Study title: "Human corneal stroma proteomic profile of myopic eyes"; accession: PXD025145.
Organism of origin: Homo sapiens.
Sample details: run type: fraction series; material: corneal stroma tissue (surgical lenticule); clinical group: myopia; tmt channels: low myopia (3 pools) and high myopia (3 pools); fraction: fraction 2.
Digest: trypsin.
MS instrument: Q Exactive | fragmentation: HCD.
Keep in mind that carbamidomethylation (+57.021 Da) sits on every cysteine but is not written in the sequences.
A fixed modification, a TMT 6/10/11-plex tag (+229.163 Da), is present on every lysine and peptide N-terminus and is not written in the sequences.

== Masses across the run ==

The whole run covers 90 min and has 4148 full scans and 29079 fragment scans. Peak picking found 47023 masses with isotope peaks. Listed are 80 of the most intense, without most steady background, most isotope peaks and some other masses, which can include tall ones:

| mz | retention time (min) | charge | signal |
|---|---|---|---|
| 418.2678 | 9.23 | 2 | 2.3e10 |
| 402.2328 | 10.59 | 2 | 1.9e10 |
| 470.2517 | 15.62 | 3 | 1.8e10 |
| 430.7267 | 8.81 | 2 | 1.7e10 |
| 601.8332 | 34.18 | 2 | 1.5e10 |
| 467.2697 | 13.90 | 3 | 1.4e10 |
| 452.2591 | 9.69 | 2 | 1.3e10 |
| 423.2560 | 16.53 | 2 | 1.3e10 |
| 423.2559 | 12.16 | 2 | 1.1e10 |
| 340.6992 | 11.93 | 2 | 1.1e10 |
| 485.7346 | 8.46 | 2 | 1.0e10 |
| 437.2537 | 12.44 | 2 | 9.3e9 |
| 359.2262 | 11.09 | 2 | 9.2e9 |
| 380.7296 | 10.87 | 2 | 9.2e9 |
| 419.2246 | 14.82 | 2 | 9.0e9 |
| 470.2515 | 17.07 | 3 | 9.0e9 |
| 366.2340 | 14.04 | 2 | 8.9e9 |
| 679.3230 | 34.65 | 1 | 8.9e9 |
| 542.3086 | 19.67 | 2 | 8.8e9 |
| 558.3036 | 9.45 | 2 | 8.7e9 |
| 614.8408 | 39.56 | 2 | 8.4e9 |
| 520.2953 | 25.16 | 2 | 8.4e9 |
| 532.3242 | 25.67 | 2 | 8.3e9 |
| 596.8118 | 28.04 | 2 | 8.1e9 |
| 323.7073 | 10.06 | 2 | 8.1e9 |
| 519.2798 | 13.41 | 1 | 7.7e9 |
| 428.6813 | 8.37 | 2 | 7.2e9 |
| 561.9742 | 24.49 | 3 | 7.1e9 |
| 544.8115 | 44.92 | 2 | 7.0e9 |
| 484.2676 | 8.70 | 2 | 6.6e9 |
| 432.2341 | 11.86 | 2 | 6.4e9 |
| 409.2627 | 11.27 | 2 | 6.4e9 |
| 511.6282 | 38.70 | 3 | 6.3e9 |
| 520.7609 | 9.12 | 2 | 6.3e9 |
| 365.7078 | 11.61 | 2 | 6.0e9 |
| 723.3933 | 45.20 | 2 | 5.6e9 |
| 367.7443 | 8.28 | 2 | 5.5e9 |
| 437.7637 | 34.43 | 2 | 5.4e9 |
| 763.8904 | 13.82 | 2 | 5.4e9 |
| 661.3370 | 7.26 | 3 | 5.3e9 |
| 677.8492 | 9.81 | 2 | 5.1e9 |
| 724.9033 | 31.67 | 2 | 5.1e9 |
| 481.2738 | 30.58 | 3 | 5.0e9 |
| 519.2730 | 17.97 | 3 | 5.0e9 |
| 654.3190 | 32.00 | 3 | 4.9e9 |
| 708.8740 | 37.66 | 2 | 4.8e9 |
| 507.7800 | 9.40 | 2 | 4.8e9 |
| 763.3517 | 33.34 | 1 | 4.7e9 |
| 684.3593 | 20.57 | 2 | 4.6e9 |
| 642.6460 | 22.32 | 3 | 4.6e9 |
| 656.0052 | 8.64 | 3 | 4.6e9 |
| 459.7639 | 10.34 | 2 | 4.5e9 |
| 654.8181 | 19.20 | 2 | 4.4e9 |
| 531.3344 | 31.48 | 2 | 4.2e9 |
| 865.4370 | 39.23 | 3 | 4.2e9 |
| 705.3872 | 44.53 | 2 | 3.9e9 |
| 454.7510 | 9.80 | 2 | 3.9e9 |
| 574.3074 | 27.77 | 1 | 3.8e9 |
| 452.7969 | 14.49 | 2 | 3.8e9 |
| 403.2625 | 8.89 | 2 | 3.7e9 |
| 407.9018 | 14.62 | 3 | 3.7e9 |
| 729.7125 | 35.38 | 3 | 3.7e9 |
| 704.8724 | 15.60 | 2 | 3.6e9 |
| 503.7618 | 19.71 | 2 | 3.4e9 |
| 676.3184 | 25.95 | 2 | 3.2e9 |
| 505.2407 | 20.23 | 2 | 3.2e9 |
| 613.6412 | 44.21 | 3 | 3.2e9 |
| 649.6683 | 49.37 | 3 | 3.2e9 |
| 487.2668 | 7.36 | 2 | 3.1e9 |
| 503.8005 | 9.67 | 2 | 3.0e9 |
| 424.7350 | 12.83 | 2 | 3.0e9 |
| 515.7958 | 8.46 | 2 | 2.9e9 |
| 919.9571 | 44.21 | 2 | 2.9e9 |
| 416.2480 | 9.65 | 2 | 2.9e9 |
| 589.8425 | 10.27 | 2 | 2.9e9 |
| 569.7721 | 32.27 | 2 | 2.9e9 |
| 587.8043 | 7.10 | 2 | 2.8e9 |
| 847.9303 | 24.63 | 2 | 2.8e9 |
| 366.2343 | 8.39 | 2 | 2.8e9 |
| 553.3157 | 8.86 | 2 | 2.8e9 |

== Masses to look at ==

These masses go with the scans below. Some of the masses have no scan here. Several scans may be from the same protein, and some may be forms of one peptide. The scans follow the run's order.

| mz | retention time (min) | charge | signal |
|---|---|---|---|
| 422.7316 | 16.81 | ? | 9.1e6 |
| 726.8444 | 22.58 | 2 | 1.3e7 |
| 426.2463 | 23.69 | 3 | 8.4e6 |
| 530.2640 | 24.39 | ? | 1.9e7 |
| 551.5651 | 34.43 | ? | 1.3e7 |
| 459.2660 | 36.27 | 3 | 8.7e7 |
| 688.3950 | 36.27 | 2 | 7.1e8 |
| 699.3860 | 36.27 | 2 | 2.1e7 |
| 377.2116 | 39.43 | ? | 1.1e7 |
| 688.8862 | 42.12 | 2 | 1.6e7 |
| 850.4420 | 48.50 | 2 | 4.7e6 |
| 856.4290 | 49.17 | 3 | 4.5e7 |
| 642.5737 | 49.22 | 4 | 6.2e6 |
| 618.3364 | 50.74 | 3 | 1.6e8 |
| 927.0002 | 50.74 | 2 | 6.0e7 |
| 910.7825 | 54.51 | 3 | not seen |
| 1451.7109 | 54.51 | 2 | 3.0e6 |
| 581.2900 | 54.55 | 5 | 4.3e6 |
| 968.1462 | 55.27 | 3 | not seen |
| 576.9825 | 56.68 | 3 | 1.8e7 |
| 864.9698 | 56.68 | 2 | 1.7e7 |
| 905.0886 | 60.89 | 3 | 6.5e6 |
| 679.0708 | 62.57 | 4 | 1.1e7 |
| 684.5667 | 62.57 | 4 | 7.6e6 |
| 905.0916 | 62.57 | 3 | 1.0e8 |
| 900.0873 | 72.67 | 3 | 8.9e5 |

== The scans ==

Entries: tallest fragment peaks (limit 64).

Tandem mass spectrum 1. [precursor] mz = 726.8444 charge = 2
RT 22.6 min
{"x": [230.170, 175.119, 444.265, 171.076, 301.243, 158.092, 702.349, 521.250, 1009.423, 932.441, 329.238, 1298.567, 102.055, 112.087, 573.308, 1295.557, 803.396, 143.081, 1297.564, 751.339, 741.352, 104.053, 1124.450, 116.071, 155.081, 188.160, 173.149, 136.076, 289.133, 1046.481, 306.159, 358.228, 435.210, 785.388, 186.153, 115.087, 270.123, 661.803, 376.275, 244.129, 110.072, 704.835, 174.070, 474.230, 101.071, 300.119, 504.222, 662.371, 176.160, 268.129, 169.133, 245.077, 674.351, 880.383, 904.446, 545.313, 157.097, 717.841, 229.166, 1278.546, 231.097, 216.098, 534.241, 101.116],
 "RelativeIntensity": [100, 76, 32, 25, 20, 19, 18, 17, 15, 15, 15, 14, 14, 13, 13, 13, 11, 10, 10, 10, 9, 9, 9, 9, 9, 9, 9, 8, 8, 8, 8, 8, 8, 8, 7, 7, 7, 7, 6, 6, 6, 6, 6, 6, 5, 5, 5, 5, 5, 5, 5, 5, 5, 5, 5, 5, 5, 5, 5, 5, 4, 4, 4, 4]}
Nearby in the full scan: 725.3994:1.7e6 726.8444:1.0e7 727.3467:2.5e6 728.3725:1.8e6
Likeliest peptide: VDEETENTMR - 0.99
Protein: Collagen alpha-1(XII) chain (COL12A1, Q99715)
Fragment annotation: Imm-E at 102.055, Imm-M at 104.053, Imm-R-NH3 at 112.087, y1-NH3 at 158.092, y1 at 175.119, int NT at 216.098, intact tag at 230.170, int ET at 231.097, int DE at 245.077, y2-NH3 at 289.133, a1 at 301.243, y2 at 306.159, b1 at 329.238, b2 at 444.265, y4-NH3 at 504.222, y4 at 521.250, a3 at 545.313, b3 at 573.308, a4 at 674.351, b4 at 702.349, precursor-H2O²⁺ at 717.841, y6 at 751.339, b5-H2O at 785.388, b5 at 803.396, y7 at 880.383, a6 at 904.446, b6 at 932.441, y8 at 1009.423, b7 at 1046.481, y9 at 1124.450

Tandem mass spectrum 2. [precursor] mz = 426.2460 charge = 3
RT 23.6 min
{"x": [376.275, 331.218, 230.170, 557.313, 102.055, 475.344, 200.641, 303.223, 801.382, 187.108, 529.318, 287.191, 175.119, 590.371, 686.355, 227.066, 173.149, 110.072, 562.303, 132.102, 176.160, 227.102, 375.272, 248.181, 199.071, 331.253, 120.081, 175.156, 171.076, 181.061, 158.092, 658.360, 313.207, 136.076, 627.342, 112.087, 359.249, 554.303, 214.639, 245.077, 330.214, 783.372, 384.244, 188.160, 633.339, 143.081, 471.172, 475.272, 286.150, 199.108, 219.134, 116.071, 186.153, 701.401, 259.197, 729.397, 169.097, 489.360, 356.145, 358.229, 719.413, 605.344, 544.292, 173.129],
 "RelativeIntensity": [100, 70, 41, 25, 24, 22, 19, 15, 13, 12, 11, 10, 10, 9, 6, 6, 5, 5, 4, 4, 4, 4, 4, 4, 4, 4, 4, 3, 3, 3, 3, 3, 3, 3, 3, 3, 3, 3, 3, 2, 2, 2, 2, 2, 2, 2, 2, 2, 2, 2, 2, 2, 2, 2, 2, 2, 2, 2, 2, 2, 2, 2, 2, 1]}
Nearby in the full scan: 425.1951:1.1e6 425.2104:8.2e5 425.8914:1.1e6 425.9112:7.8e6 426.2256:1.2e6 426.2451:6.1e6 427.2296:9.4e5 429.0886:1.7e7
Likeliest peptide: TPEEDVK at M+1 - 0.99
Protein: Collagen alpha-1(XII) chain (COL12A1, Q99715)
Fragment annotation: Imm-E at 102.055, int PE-CO at 199.108, int ED-H2O at 227.066, int PE at 227.102, intact tag at 230.170, int ED at 245.077, a1 at 303.223, b1 at 331.218, int PEE at 356.145, y1-NH3 at 359.249, y1 at 376.275, int PEED at 471.172, y2 at 475.344, a3 at 529.318, b3 at 557.313, y3 at 590.371, a4 at 658.360, b4 at 686.355, y4-H2O at 701.401, y4 at 719.413, b5-H2O at 783.372, b5 at 801.382

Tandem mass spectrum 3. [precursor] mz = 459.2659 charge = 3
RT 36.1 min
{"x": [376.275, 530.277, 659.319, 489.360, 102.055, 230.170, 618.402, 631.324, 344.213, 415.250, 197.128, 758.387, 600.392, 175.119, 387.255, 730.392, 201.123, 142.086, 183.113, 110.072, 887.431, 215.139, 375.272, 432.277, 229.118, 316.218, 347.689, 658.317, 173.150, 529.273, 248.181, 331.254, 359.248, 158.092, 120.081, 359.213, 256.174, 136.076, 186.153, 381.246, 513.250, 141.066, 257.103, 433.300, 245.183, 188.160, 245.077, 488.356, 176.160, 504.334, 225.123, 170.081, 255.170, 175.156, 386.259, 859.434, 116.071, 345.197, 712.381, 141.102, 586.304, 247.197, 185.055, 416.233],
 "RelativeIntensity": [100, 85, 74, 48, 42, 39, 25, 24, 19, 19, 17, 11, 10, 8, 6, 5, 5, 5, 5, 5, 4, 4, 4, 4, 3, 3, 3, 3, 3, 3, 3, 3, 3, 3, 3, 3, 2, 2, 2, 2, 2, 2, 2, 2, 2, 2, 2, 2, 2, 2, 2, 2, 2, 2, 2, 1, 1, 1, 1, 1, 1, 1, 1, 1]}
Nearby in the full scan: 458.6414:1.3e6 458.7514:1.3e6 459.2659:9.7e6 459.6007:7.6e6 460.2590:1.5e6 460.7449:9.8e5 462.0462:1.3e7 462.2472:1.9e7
Likeliest peptide: NADEVELK - 0.99
Protein: Collagen alpha-1(XII) chain (COL12A1, Q99715)
Fragment annotation: Imm-E at 102.055, int EV-CO at 201.123, int EV at 229.118, intact tag at 230.170, int DE at 245.077, y2²⁺ at 245.183, a1 at 316.218, b1 at 344.213, y1-NH3 at 359.248, y1 at 376.275, a2 at 387.255, b2 at 415.250, y2 at 489.360, b3-NH3 at 513.250, b3 at 530.277, y3-H2O at 600.392, y3 at 618.402, a4 at 631.324, b4 at 659.319, a5 at 730.392, b5 at 758.387, a6 at 859.434, b6 at 887.431

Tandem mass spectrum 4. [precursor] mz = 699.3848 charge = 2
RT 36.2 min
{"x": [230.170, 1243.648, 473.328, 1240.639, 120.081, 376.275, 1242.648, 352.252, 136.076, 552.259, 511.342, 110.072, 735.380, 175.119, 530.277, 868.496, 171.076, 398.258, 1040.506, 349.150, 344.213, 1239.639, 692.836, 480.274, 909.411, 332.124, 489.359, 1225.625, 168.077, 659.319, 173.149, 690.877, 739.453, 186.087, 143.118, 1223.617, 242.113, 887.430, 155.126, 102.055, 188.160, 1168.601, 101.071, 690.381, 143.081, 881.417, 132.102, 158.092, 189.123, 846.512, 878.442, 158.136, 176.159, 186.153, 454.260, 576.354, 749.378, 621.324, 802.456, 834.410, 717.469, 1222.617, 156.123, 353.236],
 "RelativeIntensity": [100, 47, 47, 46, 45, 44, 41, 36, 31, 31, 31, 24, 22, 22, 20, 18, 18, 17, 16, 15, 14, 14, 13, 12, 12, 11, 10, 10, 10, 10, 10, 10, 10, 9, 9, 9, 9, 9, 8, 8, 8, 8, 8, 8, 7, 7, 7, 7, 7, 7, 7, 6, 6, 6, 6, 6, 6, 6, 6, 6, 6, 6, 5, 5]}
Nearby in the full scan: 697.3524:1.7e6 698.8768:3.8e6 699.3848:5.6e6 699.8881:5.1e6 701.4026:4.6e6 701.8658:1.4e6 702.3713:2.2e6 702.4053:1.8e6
Likeliest peptide: NADEVELK with a sodium ion in place of a proton (+21.982 Da) (unlocalised) - 0.40
Protein: Collagen alpha-1(XII) chain (COL12A1, Q99715), if the peptide is right
Fragment annotation: Imm-E at 102.055, intact tag at 230.170, b1 at 344.213, y1 at 376.275, y2 at 489.359, b3 at 530.277, b4 at 659.319, precursor-H2O²⁺ at 690.381, precursor-NH3²⁺ at 690.877, y4 at 739.453, y5 at 868.496, a6 at 881.417, b6 at 909.411

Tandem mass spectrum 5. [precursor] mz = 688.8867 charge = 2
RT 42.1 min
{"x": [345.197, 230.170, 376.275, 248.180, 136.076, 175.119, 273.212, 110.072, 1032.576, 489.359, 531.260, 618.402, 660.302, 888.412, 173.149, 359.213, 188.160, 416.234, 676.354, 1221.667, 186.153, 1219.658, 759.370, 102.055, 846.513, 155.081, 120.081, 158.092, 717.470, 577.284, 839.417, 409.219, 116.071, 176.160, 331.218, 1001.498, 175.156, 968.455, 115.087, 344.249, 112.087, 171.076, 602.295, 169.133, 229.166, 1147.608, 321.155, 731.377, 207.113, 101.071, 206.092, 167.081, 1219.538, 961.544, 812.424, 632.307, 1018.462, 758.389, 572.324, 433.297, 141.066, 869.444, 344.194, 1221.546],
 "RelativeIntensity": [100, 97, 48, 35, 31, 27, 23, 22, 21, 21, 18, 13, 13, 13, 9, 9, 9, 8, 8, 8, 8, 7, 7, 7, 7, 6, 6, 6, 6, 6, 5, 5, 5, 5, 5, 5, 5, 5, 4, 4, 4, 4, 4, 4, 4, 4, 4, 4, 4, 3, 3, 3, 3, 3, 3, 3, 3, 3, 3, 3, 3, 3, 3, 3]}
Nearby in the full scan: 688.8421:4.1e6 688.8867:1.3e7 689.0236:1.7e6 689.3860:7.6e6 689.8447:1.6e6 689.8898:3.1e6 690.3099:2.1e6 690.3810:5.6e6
Against scan 3, this peptide measures about 0.98 Da heavier. The peaks in common include that scan's y1, y2 and y3. Shifted by that mass: that scan's b1 to 345.197, b2 to 416.234, b3 to 531.260, b4 to 660.302, b5 to 759.370.
Likeliest peptide: N[+0.9840]ADEVELK - 0.99
Protein: Collagen alpha-1(XII) chain (COL12A1, Q99715)
Fragment annotation: Imm-E at 102.055, intact tag at 230.170, b1 at 345.197, y1 at 376.275, b2 at 416.234, y2 at 489.359, b3 at 531.260, y3 at 618.402, a4 at 632.307, b4 at 660.302, y4 at 717.470, a5 at 731.377, b5 at 759.370, y5 at 846.513, b6 at 888.412, y6 at 961.544, b7 at 1001.498, y7 at 1032.576

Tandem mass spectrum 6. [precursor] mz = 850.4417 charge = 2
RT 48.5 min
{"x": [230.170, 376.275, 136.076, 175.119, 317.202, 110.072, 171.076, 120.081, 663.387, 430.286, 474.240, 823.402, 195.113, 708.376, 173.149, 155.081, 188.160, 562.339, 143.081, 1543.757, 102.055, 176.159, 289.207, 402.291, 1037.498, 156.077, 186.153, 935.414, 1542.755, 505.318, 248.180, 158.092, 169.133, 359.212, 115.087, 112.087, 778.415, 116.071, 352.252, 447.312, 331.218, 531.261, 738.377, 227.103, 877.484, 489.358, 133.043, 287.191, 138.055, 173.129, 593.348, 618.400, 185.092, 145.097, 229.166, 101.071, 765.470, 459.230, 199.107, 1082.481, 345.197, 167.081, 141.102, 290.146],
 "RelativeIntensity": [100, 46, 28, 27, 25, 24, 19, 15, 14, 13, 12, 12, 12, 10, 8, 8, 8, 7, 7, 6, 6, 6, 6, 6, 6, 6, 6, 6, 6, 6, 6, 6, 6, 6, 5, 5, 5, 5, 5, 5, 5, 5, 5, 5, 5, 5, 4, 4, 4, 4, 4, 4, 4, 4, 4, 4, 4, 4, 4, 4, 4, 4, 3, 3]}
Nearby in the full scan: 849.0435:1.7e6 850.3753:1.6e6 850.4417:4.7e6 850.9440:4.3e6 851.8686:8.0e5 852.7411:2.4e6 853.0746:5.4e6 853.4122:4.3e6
Likeliest peptide: SLYDDVDTGEK - 0.99
Protein: Collagen alpha-1(XII) chain (COL12A1, Q99715)
Fragment annotation: Imm-E at 102.055, Imm-Y at 136.076, intact tag at 230.170, a1 at 289.207, b1 at 317.202, y1 at 376.275, a2 at 402.291, b2 at 430.286, y2 at 505.318, y3 at 562.339, b3 at 593.348, y4 at 663.387, b4 at 708.376, y5 at 778.415, b5 at 823.402, y6 at 877.484, b7 at 1037.498

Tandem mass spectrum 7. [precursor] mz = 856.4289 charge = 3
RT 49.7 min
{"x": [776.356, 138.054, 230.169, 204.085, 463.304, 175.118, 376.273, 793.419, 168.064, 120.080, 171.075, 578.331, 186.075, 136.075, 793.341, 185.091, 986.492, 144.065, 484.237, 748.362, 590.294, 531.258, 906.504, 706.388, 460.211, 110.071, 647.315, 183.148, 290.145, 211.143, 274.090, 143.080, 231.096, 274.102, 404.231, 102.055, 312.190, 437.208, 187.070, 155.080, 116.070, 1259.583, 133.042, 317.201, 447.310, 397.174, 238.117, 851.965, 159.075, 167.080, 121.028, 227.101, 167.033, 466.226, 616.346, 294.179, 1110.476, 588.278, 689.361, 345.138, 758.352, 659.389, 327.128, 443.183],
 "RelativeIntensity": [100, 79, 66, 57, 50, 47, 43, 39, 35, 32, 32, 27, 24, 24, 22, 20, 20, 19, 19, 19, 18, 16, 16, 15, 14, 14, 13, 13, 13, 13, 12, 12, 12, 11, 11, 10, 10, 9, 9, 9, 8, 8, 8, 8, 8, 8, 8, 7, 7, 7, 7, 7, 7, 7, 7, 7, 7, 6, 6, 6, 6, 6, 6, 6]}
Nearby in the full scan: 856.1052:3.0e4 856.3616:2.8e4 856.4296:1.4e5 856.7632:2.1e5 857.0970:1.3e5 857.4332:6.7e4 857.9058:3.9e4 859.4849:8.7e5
Likeliest peptide: SSGEGEPLTGDATTELSQDSK - 0.99
Protein: Collagen alpha-1(XII) chain (COL12A1, Q99715)
Fragment annotation: Imm-E at 102.055, intact tag at 230.169, int SGE at 274.102, int PLT-H2O at 294.179, int PLT at 312.190, b1 at 317.201, int TGDA at 345.138, y1 at 376.273, b2 at 404.231, y2 at 463.304, int PLTGD at 484.237, y3 at 578.331, b4 at 590.294, b5 at 647.315, y4-NH3 at 689.361, y4 at 706.388, a6 at 748.362, b6-H2O at 758.352, b6 at 776.356, y5 at 793.419, y6 at 906.504, b8 at 986.492, b11 at 1259.583

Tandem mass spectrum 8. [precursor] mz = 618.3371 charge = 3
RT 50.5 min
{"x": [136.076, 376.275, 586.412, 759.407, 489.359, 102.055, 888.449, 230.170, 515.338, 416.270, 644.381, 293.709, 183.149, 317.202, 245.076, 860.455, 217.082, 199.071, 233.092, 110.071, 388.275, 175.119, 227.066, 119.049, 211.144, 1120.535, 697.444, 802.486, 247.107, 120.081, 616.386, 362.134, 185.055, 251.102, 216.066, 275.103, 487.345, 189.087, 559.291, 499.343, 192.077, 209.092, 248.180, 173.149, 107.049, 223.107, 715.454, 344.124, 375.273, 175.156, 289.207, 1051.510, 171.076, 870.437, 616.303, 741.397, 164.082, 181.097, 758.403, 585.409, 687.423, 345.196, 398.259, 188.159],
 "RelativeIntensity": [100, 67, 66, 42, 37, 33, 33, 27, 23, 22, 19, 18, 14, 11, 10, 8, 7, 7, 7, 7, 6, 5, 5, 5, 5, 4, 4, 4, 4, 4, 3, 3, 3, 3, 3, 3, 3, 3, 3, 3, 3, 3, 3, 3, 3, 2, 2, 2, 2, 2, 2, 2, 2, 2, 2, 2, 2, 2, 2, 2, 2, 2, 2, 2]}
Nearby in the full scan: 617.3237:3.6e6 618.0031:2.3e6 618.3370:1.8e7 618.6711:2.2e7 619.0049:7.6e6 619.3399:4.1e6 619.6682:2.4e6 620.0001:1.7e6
Likeliest peptide: SVVEDEYSEPLK - 0.99
Protein: Collagen alpha-1(XII) chain (COL12A1, Q99715)
Fragment annotation: Imm-E at 102.055, Imm-Y at 136.076, int PL-CO at 183.149, int SE-CO at 189.087, int SE-H2O at 199.071, int PL at 211.144, int SE at 217.082, int YS-CO at 223.107, int ED-H2O at 227.066, intact tag at 230.170, int YS-H2O at 233.092, int ED at 245.076, int YS at 251.102, a1 at 289.207, y3²⁺ at 293.709, b1 at 317.202, y1 at 376.275, a2 at 388.275, b2-H2O at 398.259, b2 at 416.270, a3 at 487.345, y2 at 489.359, b3 at 515.338, y3 at 586.412, a4 at 616.386, b4 at 644.381, y4-H2O at 697.444, y4 at 715.454, b5-H2O at 741.397, b5 at 759.407, y5 at 802.486, a6 at 860.455, b6-H2O at 870.437, b6 at 888.449, b7 at 1051.510, b8-H2O at 1120.535

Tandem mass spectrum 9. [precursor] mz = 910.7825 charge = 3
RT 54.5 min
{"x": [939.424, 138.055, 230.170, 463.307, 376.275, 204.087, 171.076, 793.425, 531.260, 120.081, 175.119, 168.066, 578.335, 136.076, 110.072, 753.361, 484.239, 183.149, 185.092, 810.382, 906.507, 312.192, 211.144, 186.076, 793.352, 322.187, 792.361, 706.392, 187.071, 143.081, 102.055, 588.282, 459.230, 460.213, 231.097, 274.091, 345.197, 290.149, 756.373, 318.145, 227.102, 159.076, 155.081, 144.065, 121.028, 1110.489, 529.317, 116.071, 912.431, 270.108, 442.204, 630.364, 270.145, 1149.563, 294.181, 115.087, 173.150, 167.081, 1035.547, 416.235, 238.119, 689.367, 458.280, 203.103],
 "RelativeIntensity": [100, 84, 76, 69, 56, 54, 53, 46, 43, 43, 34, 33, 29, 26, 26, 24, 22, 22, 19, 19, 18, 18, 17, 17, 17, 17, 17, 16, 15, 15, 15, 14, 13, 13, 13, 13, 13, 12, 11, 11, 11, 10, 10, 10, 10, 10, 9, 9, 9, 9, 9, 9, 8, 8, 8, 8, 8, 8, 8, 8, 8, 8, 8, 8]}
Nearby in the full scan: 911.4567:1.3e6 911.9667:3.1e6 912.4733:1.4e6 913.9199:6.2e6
Compared with scan 7, the neutral mass is about 163.06 Da heavier. Shared peaks include that scan's y1, y2, y3, y4, y5 and y6. Moved by the same mass: scan 7's b4 to 753.361 (b5 here), b5 to 810.382 (b6 here), b6 to 939.424 (b7 here), b8 to 1149.563 (b9 here).
Likeliest peptide: YSSGEGEPLTGDATTELSQDSK - 0.99
Protein: Collagen alpha-1(XII) chain (COL12A1, Q99715)
Fragment annotation: Imm-E at 102.055, Imm-Y at 136.076, intact tag at 230.170, int PLT-H2O at 294.181, int PLT at 312.192, y1 at 376.275, y2 at 463.307, int PLTGD at 484.239, y3 at 578.335, y4-NH3 at 689.367, y4 at 706.392, b5 at 753.361, y5 at 793.425, b6 at 810.382, y6 at 906.507, b7 at 939.424, y7 at 1035.547, b9 at 1149.563

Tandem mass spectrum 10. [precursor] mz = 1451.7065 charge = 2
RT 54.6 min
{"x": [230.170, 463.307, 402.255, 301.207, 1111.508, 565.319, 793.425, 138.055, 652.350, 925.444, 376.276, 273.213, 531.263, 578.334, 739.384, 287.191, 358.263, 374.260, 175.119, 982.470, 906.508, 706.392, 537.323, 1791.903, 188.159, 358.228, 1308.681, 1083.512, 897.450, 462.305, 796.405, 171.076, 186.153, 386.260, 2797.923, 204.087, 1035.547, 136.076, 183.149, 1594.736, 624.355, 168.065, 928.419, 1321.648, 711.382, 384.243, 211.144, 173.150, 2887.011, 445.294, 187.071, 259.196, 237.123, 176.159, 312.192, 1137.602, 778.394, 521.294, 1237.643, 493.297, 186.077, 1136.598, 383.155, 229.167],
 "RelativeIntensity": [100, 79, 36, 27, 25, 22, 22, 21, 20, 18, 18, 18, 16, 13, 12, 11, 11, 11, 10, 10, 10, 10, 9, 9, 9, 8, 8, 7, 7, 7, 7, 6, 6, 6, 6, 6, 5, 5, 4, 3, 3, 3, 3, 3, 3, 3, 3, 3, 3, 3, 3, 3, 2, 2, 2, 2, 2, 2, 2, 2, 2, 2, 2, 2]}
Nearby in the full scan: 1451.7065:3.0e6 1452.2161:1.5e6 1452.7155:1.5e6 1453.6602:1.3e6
Relative to scan 9, this peptide measures about 172.07 Da heavier. Shared peaks include scan 9's y1, y2, y3, y4, y5, y6 and y7. Shifted by that mass: scan 9's b5 to 925.444 (b7 here), b6 to 982.470 (b8 here), b7 to 1111.508 (b9 here), b9 to 1321.648 (b11 here).
Likeliest peptide: ATYSSGEGEPLTGDATTELSQDSK - 0.99
Protein: Collagen alpha-1(XII) chain (COL12A1, Q99715)
Fragment annotation: Imm-Y at 136.076, int PL-CO at 183.149, int GE at 187.071, int PL at 211.144, intact tag at 230.170, a1 at 273.213, b1 at 301.207, int PLT at 312.192, y1-H2O at 358.263, a2 at 374.260, y1 at 376.276, b2-H2O at 384.243, b2 at 402.255, y2-H2O at 445.294, y2 at 463.307, a3 at 537.323, b3 at 565.319, y3 at 578.334, a4 at 624.355, b4 at 652.350, y4 at 706.392, a5 at 711.382, b5 at 739.384, b6-H2O at 778.394, y5 at 793.425, b6 at 796.405, a7 at 897.450, y6 at 906.508, b7 at 925.444, b8 at 982.470, y7 at 1035.547, a9 at 1083.512, b9 at 1111.508, y8 at 1136.598, y8 13C at 1137.602, y9 at 1237.643, y10 at 1308.681, b11 at 1321.648, b14 at 1594.736, y15 at 1791.903

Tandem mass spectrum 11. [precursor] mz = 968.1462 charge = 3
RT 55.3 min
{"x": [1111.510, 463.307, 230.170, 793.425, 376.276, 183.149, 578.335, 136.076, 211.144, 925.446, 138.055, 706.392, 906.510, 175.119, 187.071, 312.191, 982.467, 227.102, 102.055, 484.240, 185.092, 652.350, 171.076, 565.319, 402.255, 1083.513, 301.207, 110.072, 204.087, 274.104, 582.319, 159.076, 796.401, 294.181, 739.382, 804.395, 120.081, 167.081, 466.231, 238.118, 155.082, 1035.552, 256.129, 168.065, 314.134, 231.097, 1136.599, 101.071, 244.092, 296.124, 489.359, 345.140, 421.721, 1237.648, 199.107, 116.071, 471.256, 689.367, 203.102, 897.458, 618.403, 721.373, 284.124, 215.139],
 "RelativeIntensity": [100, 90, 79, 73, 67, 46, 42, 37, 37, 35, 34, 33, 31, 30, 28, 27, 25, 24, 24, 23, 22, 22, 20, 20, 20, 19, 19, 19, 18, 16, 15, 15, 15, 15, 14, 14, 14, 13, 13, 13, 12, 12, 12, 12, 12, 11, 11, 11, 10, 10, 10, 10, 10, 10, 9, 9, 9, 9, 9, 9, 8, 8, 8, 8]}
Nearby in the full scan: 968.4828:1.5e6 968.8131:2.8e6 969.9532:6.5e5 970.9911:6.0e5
Same neutral mass as scan 10, in a different charge state. Recurring here: that scan's y2, y3, y4, y5, y6, y7, y8 and y9.
Likeliest peptide: ATYSSGEGEPLTGDATTELSQDSK - 0.99
Protein: Collagen alpha-1(XII) chain (COL12A1, Q99715)
Fragment annotation: Imm-Q at 101.071, Imm-E at 102.055, Imm-Y at 136.076, int TG at 159.076, int PL-CO at 183.149, int TT-H2O at 185.092, int GE at 187.071, int EP-CO at 199.107, int TT at 203.102, int PL at 211.144, int LT at 215.139, int EP at 227.102, intact tag at 230.170, int TE at 231.097, int QD at 244.092, int SGE at 274.104, int GEP at 284.124, int PLT-H2O at 294.181, b1 at 301.207, int PLT at 312.191, int TGDA at 345.140, y1 at 376.276, b2 at 402.255, y2 at 463.307, int PLTGD at 484.240, b3 at 565.319, y3 at 578.335, b4 at 652.350, y4-NH3 at 689.367, y4 at 706.392, b5-H2O at 721.373, b5 at 739.382, y5 at 793.425, b6 at 796.401, y6 at 906.510, b7 at 925.446, b8 at 982.467, y7 at 1035.552, a9 at 1083.513, b9 at 1111.510, y8 at 1136.599, y9 at 1237.648

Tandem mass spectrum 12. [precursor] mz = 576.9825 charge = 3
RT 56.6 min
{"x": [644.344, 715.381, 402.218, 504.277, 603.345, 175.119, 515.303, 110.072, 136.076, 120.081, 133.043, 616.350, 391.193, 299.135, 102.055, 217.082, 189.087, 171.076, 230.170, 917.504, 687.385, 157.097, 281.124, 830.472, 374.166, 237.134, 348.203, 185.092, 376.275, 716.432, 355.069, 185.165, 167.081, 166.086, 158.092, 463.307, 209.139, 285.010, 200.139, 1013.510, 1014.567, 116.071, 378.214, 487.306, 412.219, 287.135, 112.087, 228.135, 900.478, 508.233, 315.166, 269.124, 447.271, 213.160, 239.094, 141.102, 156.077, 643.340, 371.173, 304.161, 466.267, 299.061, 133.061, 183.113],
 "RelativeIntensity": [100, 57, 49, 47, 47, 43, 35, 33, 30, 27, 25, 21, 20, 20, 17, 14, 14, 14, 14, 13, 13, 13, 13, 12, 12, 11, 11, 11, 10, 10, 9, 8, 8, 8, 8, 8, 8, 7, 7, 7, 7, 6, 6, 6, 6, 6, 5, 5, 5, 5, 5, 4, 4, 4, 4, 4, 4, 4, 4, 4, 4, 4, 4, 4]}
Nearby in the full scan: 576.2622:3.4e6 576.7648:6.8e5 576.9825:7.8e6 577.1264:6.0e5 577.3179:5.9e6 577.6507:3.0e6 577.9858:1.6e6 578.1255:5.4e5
Likeliest peptide: GDLEAPSNLVISER - 0.99
Protein: Collagen alpha-1(XII) chain (COL12A1, Q99715)
Fragment annotation: Imm-E at 102.055, Imm-R-NH3 at 112.087, int PS-CO at 157.097, y1-NH3 at 158.092, int PS-H2O at 167.081, y1 at 175.119, int PS at 185.092, int LV-CO at 185.165, int SE-CO at 189.087, int NL-CO at 200.139, int LV at 213.160, int SE at 217.082, int NL at 228.135, intact tag at 230.170, int PSN-H2O at 281.124, y2-NH3 at 287.135, int PSN at 299.135, y2 at 304.161, int SNL at 315.166, y3-NH3 at 374.166, y3 at 391.193, b2 at 402.218, int PSNL at 412.219, a3 at 487.306, y4 at 504.277, b3 at 515.303, y5 at 603.345, a4 at 616.350, b4 at 644.344, a5 at 687.385, b5 at 715.381, y6 at 716.432, y7 at 830.472, y8-NH3 at 900.478, y8 at 917.504, b8 at 1013.510

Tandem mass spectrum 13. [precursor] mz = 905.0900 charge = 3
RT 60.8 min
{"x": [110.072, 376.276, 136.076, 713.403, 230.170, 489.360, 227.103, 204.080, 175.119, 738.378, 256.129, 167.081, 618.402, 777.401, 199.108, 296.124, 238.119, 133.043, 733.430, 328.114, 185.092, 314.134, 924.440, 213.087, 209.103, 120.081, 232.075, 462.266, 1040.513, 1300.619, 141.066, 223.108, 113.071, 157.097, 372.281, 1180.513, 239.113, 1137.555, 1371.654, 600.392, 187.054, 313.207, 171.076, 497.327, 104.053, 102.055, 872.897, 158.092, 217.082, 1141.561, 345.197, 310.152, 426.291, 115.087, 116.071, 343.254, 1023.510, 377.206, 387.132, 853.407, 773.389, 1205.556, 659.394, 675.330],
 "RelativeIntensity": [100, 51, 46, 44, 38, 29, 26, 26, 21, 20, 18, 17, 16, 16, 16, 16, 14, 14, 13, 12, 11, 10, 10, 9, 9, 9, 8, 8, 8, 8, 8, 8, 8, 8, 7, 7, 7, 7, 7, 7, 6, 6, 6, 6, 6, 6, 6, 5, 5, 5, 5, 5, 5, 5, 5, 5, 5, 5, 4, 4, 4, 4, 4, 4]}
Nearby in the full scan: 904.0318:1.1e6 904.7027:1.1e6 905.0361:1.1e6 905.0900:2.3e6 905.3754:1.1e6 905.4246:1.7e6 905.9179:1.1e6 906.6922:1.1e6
Likeliest peptide: M[+15.9949]IATDPDDTHAYNVADFESLSR - 0.99
Protein: Collagen alpha-1(XII) chain (COL12A1, Q99715)
Fragment annotation: Imm-E at 102.055, Imm-M at 104.053, Imm-H at 110.072, Imm-F at 120.081, Imm-Y at 136.076, y1-NH3 at 158.092, y1 at 175.119, intact tag at 230.170, int TDP-H2O at 296.124, int THA at 310.152, int TDP at 314.134, int DPD at 328.114, b1 at 377.206, b2-CH4SO at 426.291, y4 at 462.266, b3-CH4SO at 497.327, b5-CH4SO at 713.403, y6 at 738.378, b5 at 777.401, y7 at 853.407, y8 at 924.440, y9 at 1023.510, b8-CH4SO at 1040.513, y10 at 1137.555, b9-CH4SO at 1141.561, b9 at 1205.556, y11 at 1300.619, y12 at 1371.654

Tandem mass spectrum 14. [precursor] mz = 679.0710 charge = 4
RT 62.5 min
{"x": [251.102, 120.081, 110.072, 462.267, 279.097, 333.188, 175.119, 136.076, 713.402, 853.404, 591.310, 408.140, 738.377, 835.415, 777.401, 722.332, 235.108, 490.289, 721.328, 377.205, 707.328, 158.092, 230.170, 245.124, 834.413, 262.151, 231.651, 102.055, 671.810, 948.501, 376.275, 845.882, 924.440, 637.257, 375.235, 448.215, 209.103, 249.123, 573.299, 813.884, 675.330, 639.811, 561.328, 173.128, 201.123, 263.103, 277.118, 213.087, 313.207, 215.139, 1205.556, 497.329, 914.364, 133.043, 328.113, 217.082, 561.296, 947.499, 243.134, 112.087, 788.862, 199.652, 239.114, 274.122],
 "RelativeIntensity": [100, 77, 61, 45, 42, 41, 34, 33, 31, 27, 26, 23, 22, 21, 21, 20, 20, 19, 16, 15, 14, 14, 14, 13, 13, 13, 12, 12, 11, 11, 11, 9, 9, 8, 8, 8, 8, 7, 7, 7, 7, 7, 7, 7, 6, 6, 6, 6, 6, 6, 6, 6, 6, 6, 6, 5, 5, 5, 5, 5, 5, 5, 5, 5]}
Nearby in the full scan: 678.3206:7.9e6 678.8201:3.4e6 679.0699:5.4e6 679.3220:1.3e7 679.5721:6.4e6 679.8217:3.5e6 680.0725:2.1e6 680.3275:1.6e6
The same neutral mass as scan 13, in a different charge state, but 2 min later. The peaks in common include scan 13's b1, b5, b9, y1, y4, y6, y7 and y8.
Likeliest peptide: M[+15.9949]IATDPDDTHAYNVADFESLSR - 0.99
Protein: Collagen alpha-1(XII) chain (COL12A1, Q99715)
Fragment annotation: Imm-E at 102.055, Imm-H at 110.072, Imm-R-NH3 at 112.087, Imm-F at 120.081, Imm-Y at 136.076, y1-NH3 at 158.092, int SL-CO at 173.128, y1 at 175.119, int SL at 201.123, int HA at 209.103, int DP at 213.087, int TD at 217.082, intact tag at 230.170, int AY at 235.108, int TH at 239.114, y2-NH3 at 245.124, int FE-CO at 249.123, y2 at 262.151, int DF at 263.103, int FE at 277.118, int DPD at 328.113, y3 at 375.235, b1 at 377.205, y4 at 462.267, b2 at 490.289, b3-CH4SO at 497.329, b3 at 561.328, y5-H2O at 573.299, y5 at 591.310, int PDDTHA at 637.257, b10²⁺ at 671.810, b11²⁺ at 707.328, b5-CH4SO at 713.402, y6 at 738.377, b5 at 777.401, b12²⁺ at 788.862, b13²⁺ at 845.882, y7 at 853.404, y8 at 924.440, b9 at 1205.556

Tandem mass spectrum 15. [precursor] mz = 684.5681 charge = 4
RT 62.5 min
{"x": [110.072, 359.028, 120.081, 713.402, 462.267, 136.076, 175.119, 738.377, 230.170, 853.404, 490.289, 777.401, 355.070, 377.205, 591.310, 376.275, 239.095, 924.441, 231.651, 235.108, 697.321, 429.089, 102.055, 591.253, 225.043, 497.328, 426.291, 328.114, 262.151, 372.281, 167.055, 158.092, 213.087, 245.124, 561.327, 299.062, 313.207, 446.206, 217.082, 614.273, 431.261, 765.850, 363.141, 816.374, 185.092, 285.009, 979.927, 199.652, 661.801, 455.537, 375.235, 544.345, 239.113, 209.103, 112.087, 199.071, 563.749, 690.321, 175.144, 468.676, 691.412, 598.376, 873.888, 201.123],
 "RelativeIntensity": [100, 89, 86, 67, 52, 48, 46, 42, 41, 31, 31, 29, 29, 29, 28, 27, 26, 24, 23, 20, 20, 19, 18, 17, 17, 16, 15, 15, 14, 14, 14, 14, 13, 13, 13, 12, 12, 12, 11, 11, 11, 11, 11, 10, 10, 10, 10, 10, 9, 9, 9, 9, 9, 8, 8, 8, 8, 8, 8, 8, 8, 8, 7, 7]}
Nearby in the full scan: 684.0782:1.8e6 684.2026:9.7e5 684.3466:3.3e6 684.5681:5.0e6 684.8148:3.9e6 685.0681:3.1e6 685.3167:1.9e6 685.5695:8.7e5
Likeliest peptide: no reliable match

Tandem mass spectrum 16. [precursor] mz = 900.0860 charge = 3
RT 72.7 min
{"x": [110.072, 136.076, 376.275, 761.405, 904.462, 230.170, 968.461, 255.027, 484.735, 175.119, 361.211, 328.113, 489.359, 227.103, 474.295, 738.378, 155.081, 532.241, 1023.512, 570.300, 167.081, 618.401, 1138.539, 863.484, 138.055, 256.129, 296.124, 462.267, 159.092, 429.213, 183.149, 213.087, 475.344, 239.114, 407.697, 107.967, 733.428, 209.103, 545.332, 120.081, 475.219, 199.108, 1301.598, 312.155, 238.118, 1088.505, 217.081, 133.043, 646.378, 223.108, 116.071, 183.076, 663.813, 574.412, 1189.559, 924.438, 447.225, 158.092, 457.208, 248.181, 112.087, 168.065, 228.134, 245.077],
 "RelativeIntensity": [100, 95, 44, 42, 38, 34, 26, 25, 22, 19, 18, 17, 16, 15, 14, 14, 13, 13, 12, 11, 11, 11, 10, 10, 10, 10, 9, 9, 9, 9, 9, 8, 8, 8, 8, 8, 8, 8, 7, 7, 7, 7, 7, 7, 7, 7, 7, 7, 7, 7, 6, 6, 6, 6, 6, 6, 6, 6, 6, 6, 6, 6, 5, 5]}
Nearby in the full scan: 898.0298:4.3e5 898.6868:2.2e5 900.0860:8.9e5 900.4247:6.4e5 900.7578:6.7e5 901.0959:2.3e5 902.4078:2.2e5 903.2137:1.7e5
Relative to scan 13, this peptide measures about 15.01 Da lighter. The peaks in common include scan 13's y1, y4, y6, y8 and y9.
Likeliest peptide: MIATDPDDTHAYN[+0.9840]VADFESLSR - 0.99
Protein: Collagen alpha-1(XII) chain (COL12A1, Q99715)
Fragment annotation: Imm-H at 110.072, Imm-R-NH3 at 112.087, Imm-F at 120.081, Imm-Y at 136.076, y1-NH3 at 158.092, y1 at 175.119, int HA at 209.103, int DP at 213.087, int TD at 217.081, intact tag at 230.170, int TH at 239.114, int DPD at 328.113, b1 at 361.211, y4 at 462.267, b2 at 474.295, b3 at 545.332, b4 at 646.378, b10²⁺ at 663.813, y6 at 738.378, b5 at 761.405, y8 at 924.438, y9 at 1023.512, b8 at 1088.505, y10 at 1138.539, b9 at 1189.559, y11 at 1301.598

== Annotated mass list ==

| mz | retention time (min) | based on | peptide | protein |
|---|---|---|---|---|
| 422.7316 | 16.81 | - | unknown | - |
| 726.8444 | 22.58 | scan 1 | VDEETENTMR | COL12A1 |
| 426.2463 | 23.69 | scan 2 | TPEEDVK at M+1 | COL12A1 |
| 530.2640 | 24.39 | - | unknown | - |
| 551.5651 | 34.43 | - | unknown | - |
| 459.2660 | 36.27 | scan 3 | NADEVELK | COL12A1 |
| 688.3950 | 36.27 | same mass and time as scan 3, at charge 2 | NADEVELK | COL12A1 |
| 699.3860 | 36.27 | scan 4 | NADEVELK with a sodium ion in place of a proton (+21.982 Da) (unlocalised) (only a guess) | COL12A1, if the peptide is right |
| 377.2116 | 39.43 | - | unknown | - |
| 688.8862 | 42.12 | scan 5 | N[+0.9840]ADEVELK | COL12A1 |
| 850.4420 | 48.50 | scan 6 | SLYDDVDTGEK | COL12A1 |
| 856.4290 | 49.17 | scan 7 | SSGEGEPLTGDATTELSQDSK | COL12A1 |
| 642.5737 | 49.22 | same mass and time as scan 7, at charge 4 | SSGEGEPLTGDATTELSQDSK | COL12A1 |
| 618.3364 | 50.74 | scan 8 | SVVEDEYSEPLK | COL12A1 |
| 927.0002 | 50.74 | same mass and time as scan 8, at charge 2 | SVVEDEYSEPLK | COL12A1 |
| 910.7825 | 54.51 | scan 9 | YSSGEGEPLTGDATTELSQDSK | COL12A1 |
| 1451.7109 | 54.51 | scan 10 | ATYSSGEGEPLTGDATTELSQDSK | COL12A1 |
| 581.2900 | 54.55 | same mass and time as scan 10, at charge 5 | ATYSSGEGEPLTGDATTELSQDSK | COL12A1 |
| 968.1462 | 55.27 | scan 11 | ATYSSGEGEPLTGDATTELSQDSK | COL12A1 |
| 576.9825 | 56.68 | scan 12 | GDLEAPSNLVISER | COL12A1 |
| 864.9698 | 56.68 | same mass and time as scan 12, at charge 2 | GDLEAPSNLVISER | COL12A1 |
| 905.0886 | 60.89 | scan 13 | M[+15.9949]IATDPDDTHAYNVADFESLSR | COL12A1 |
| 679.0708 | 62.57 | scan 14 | M[+15.9949]IATDPDDTHAYNVADFESLSR | COL12A1 |
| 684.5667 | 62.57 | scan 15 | unknown | - |
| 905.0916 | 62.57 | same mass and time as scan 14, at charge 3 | M[+15.9949]IATDPDDTHAYNVADFESLSR | COL12A1 |
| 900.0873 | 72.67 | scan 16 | MIATDPDDTHAYN[+0.9840]VADFESLSR | COL12A1 |

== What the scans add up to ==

- Scans 1, 2, 3, 5, 6, 7, 8, 9, 10, 11, 12, 13, 14 and 16: 10 peptides of Collagen alpha-1(XII) chain (COL12A1, Q99715). These scans cover residues 941-951, 977-1000, 1004-1013, 1337-1366, 1383-1396, 1456-1467 and 1602-1608 of its 3063 residues. Scan 4 may belong here too.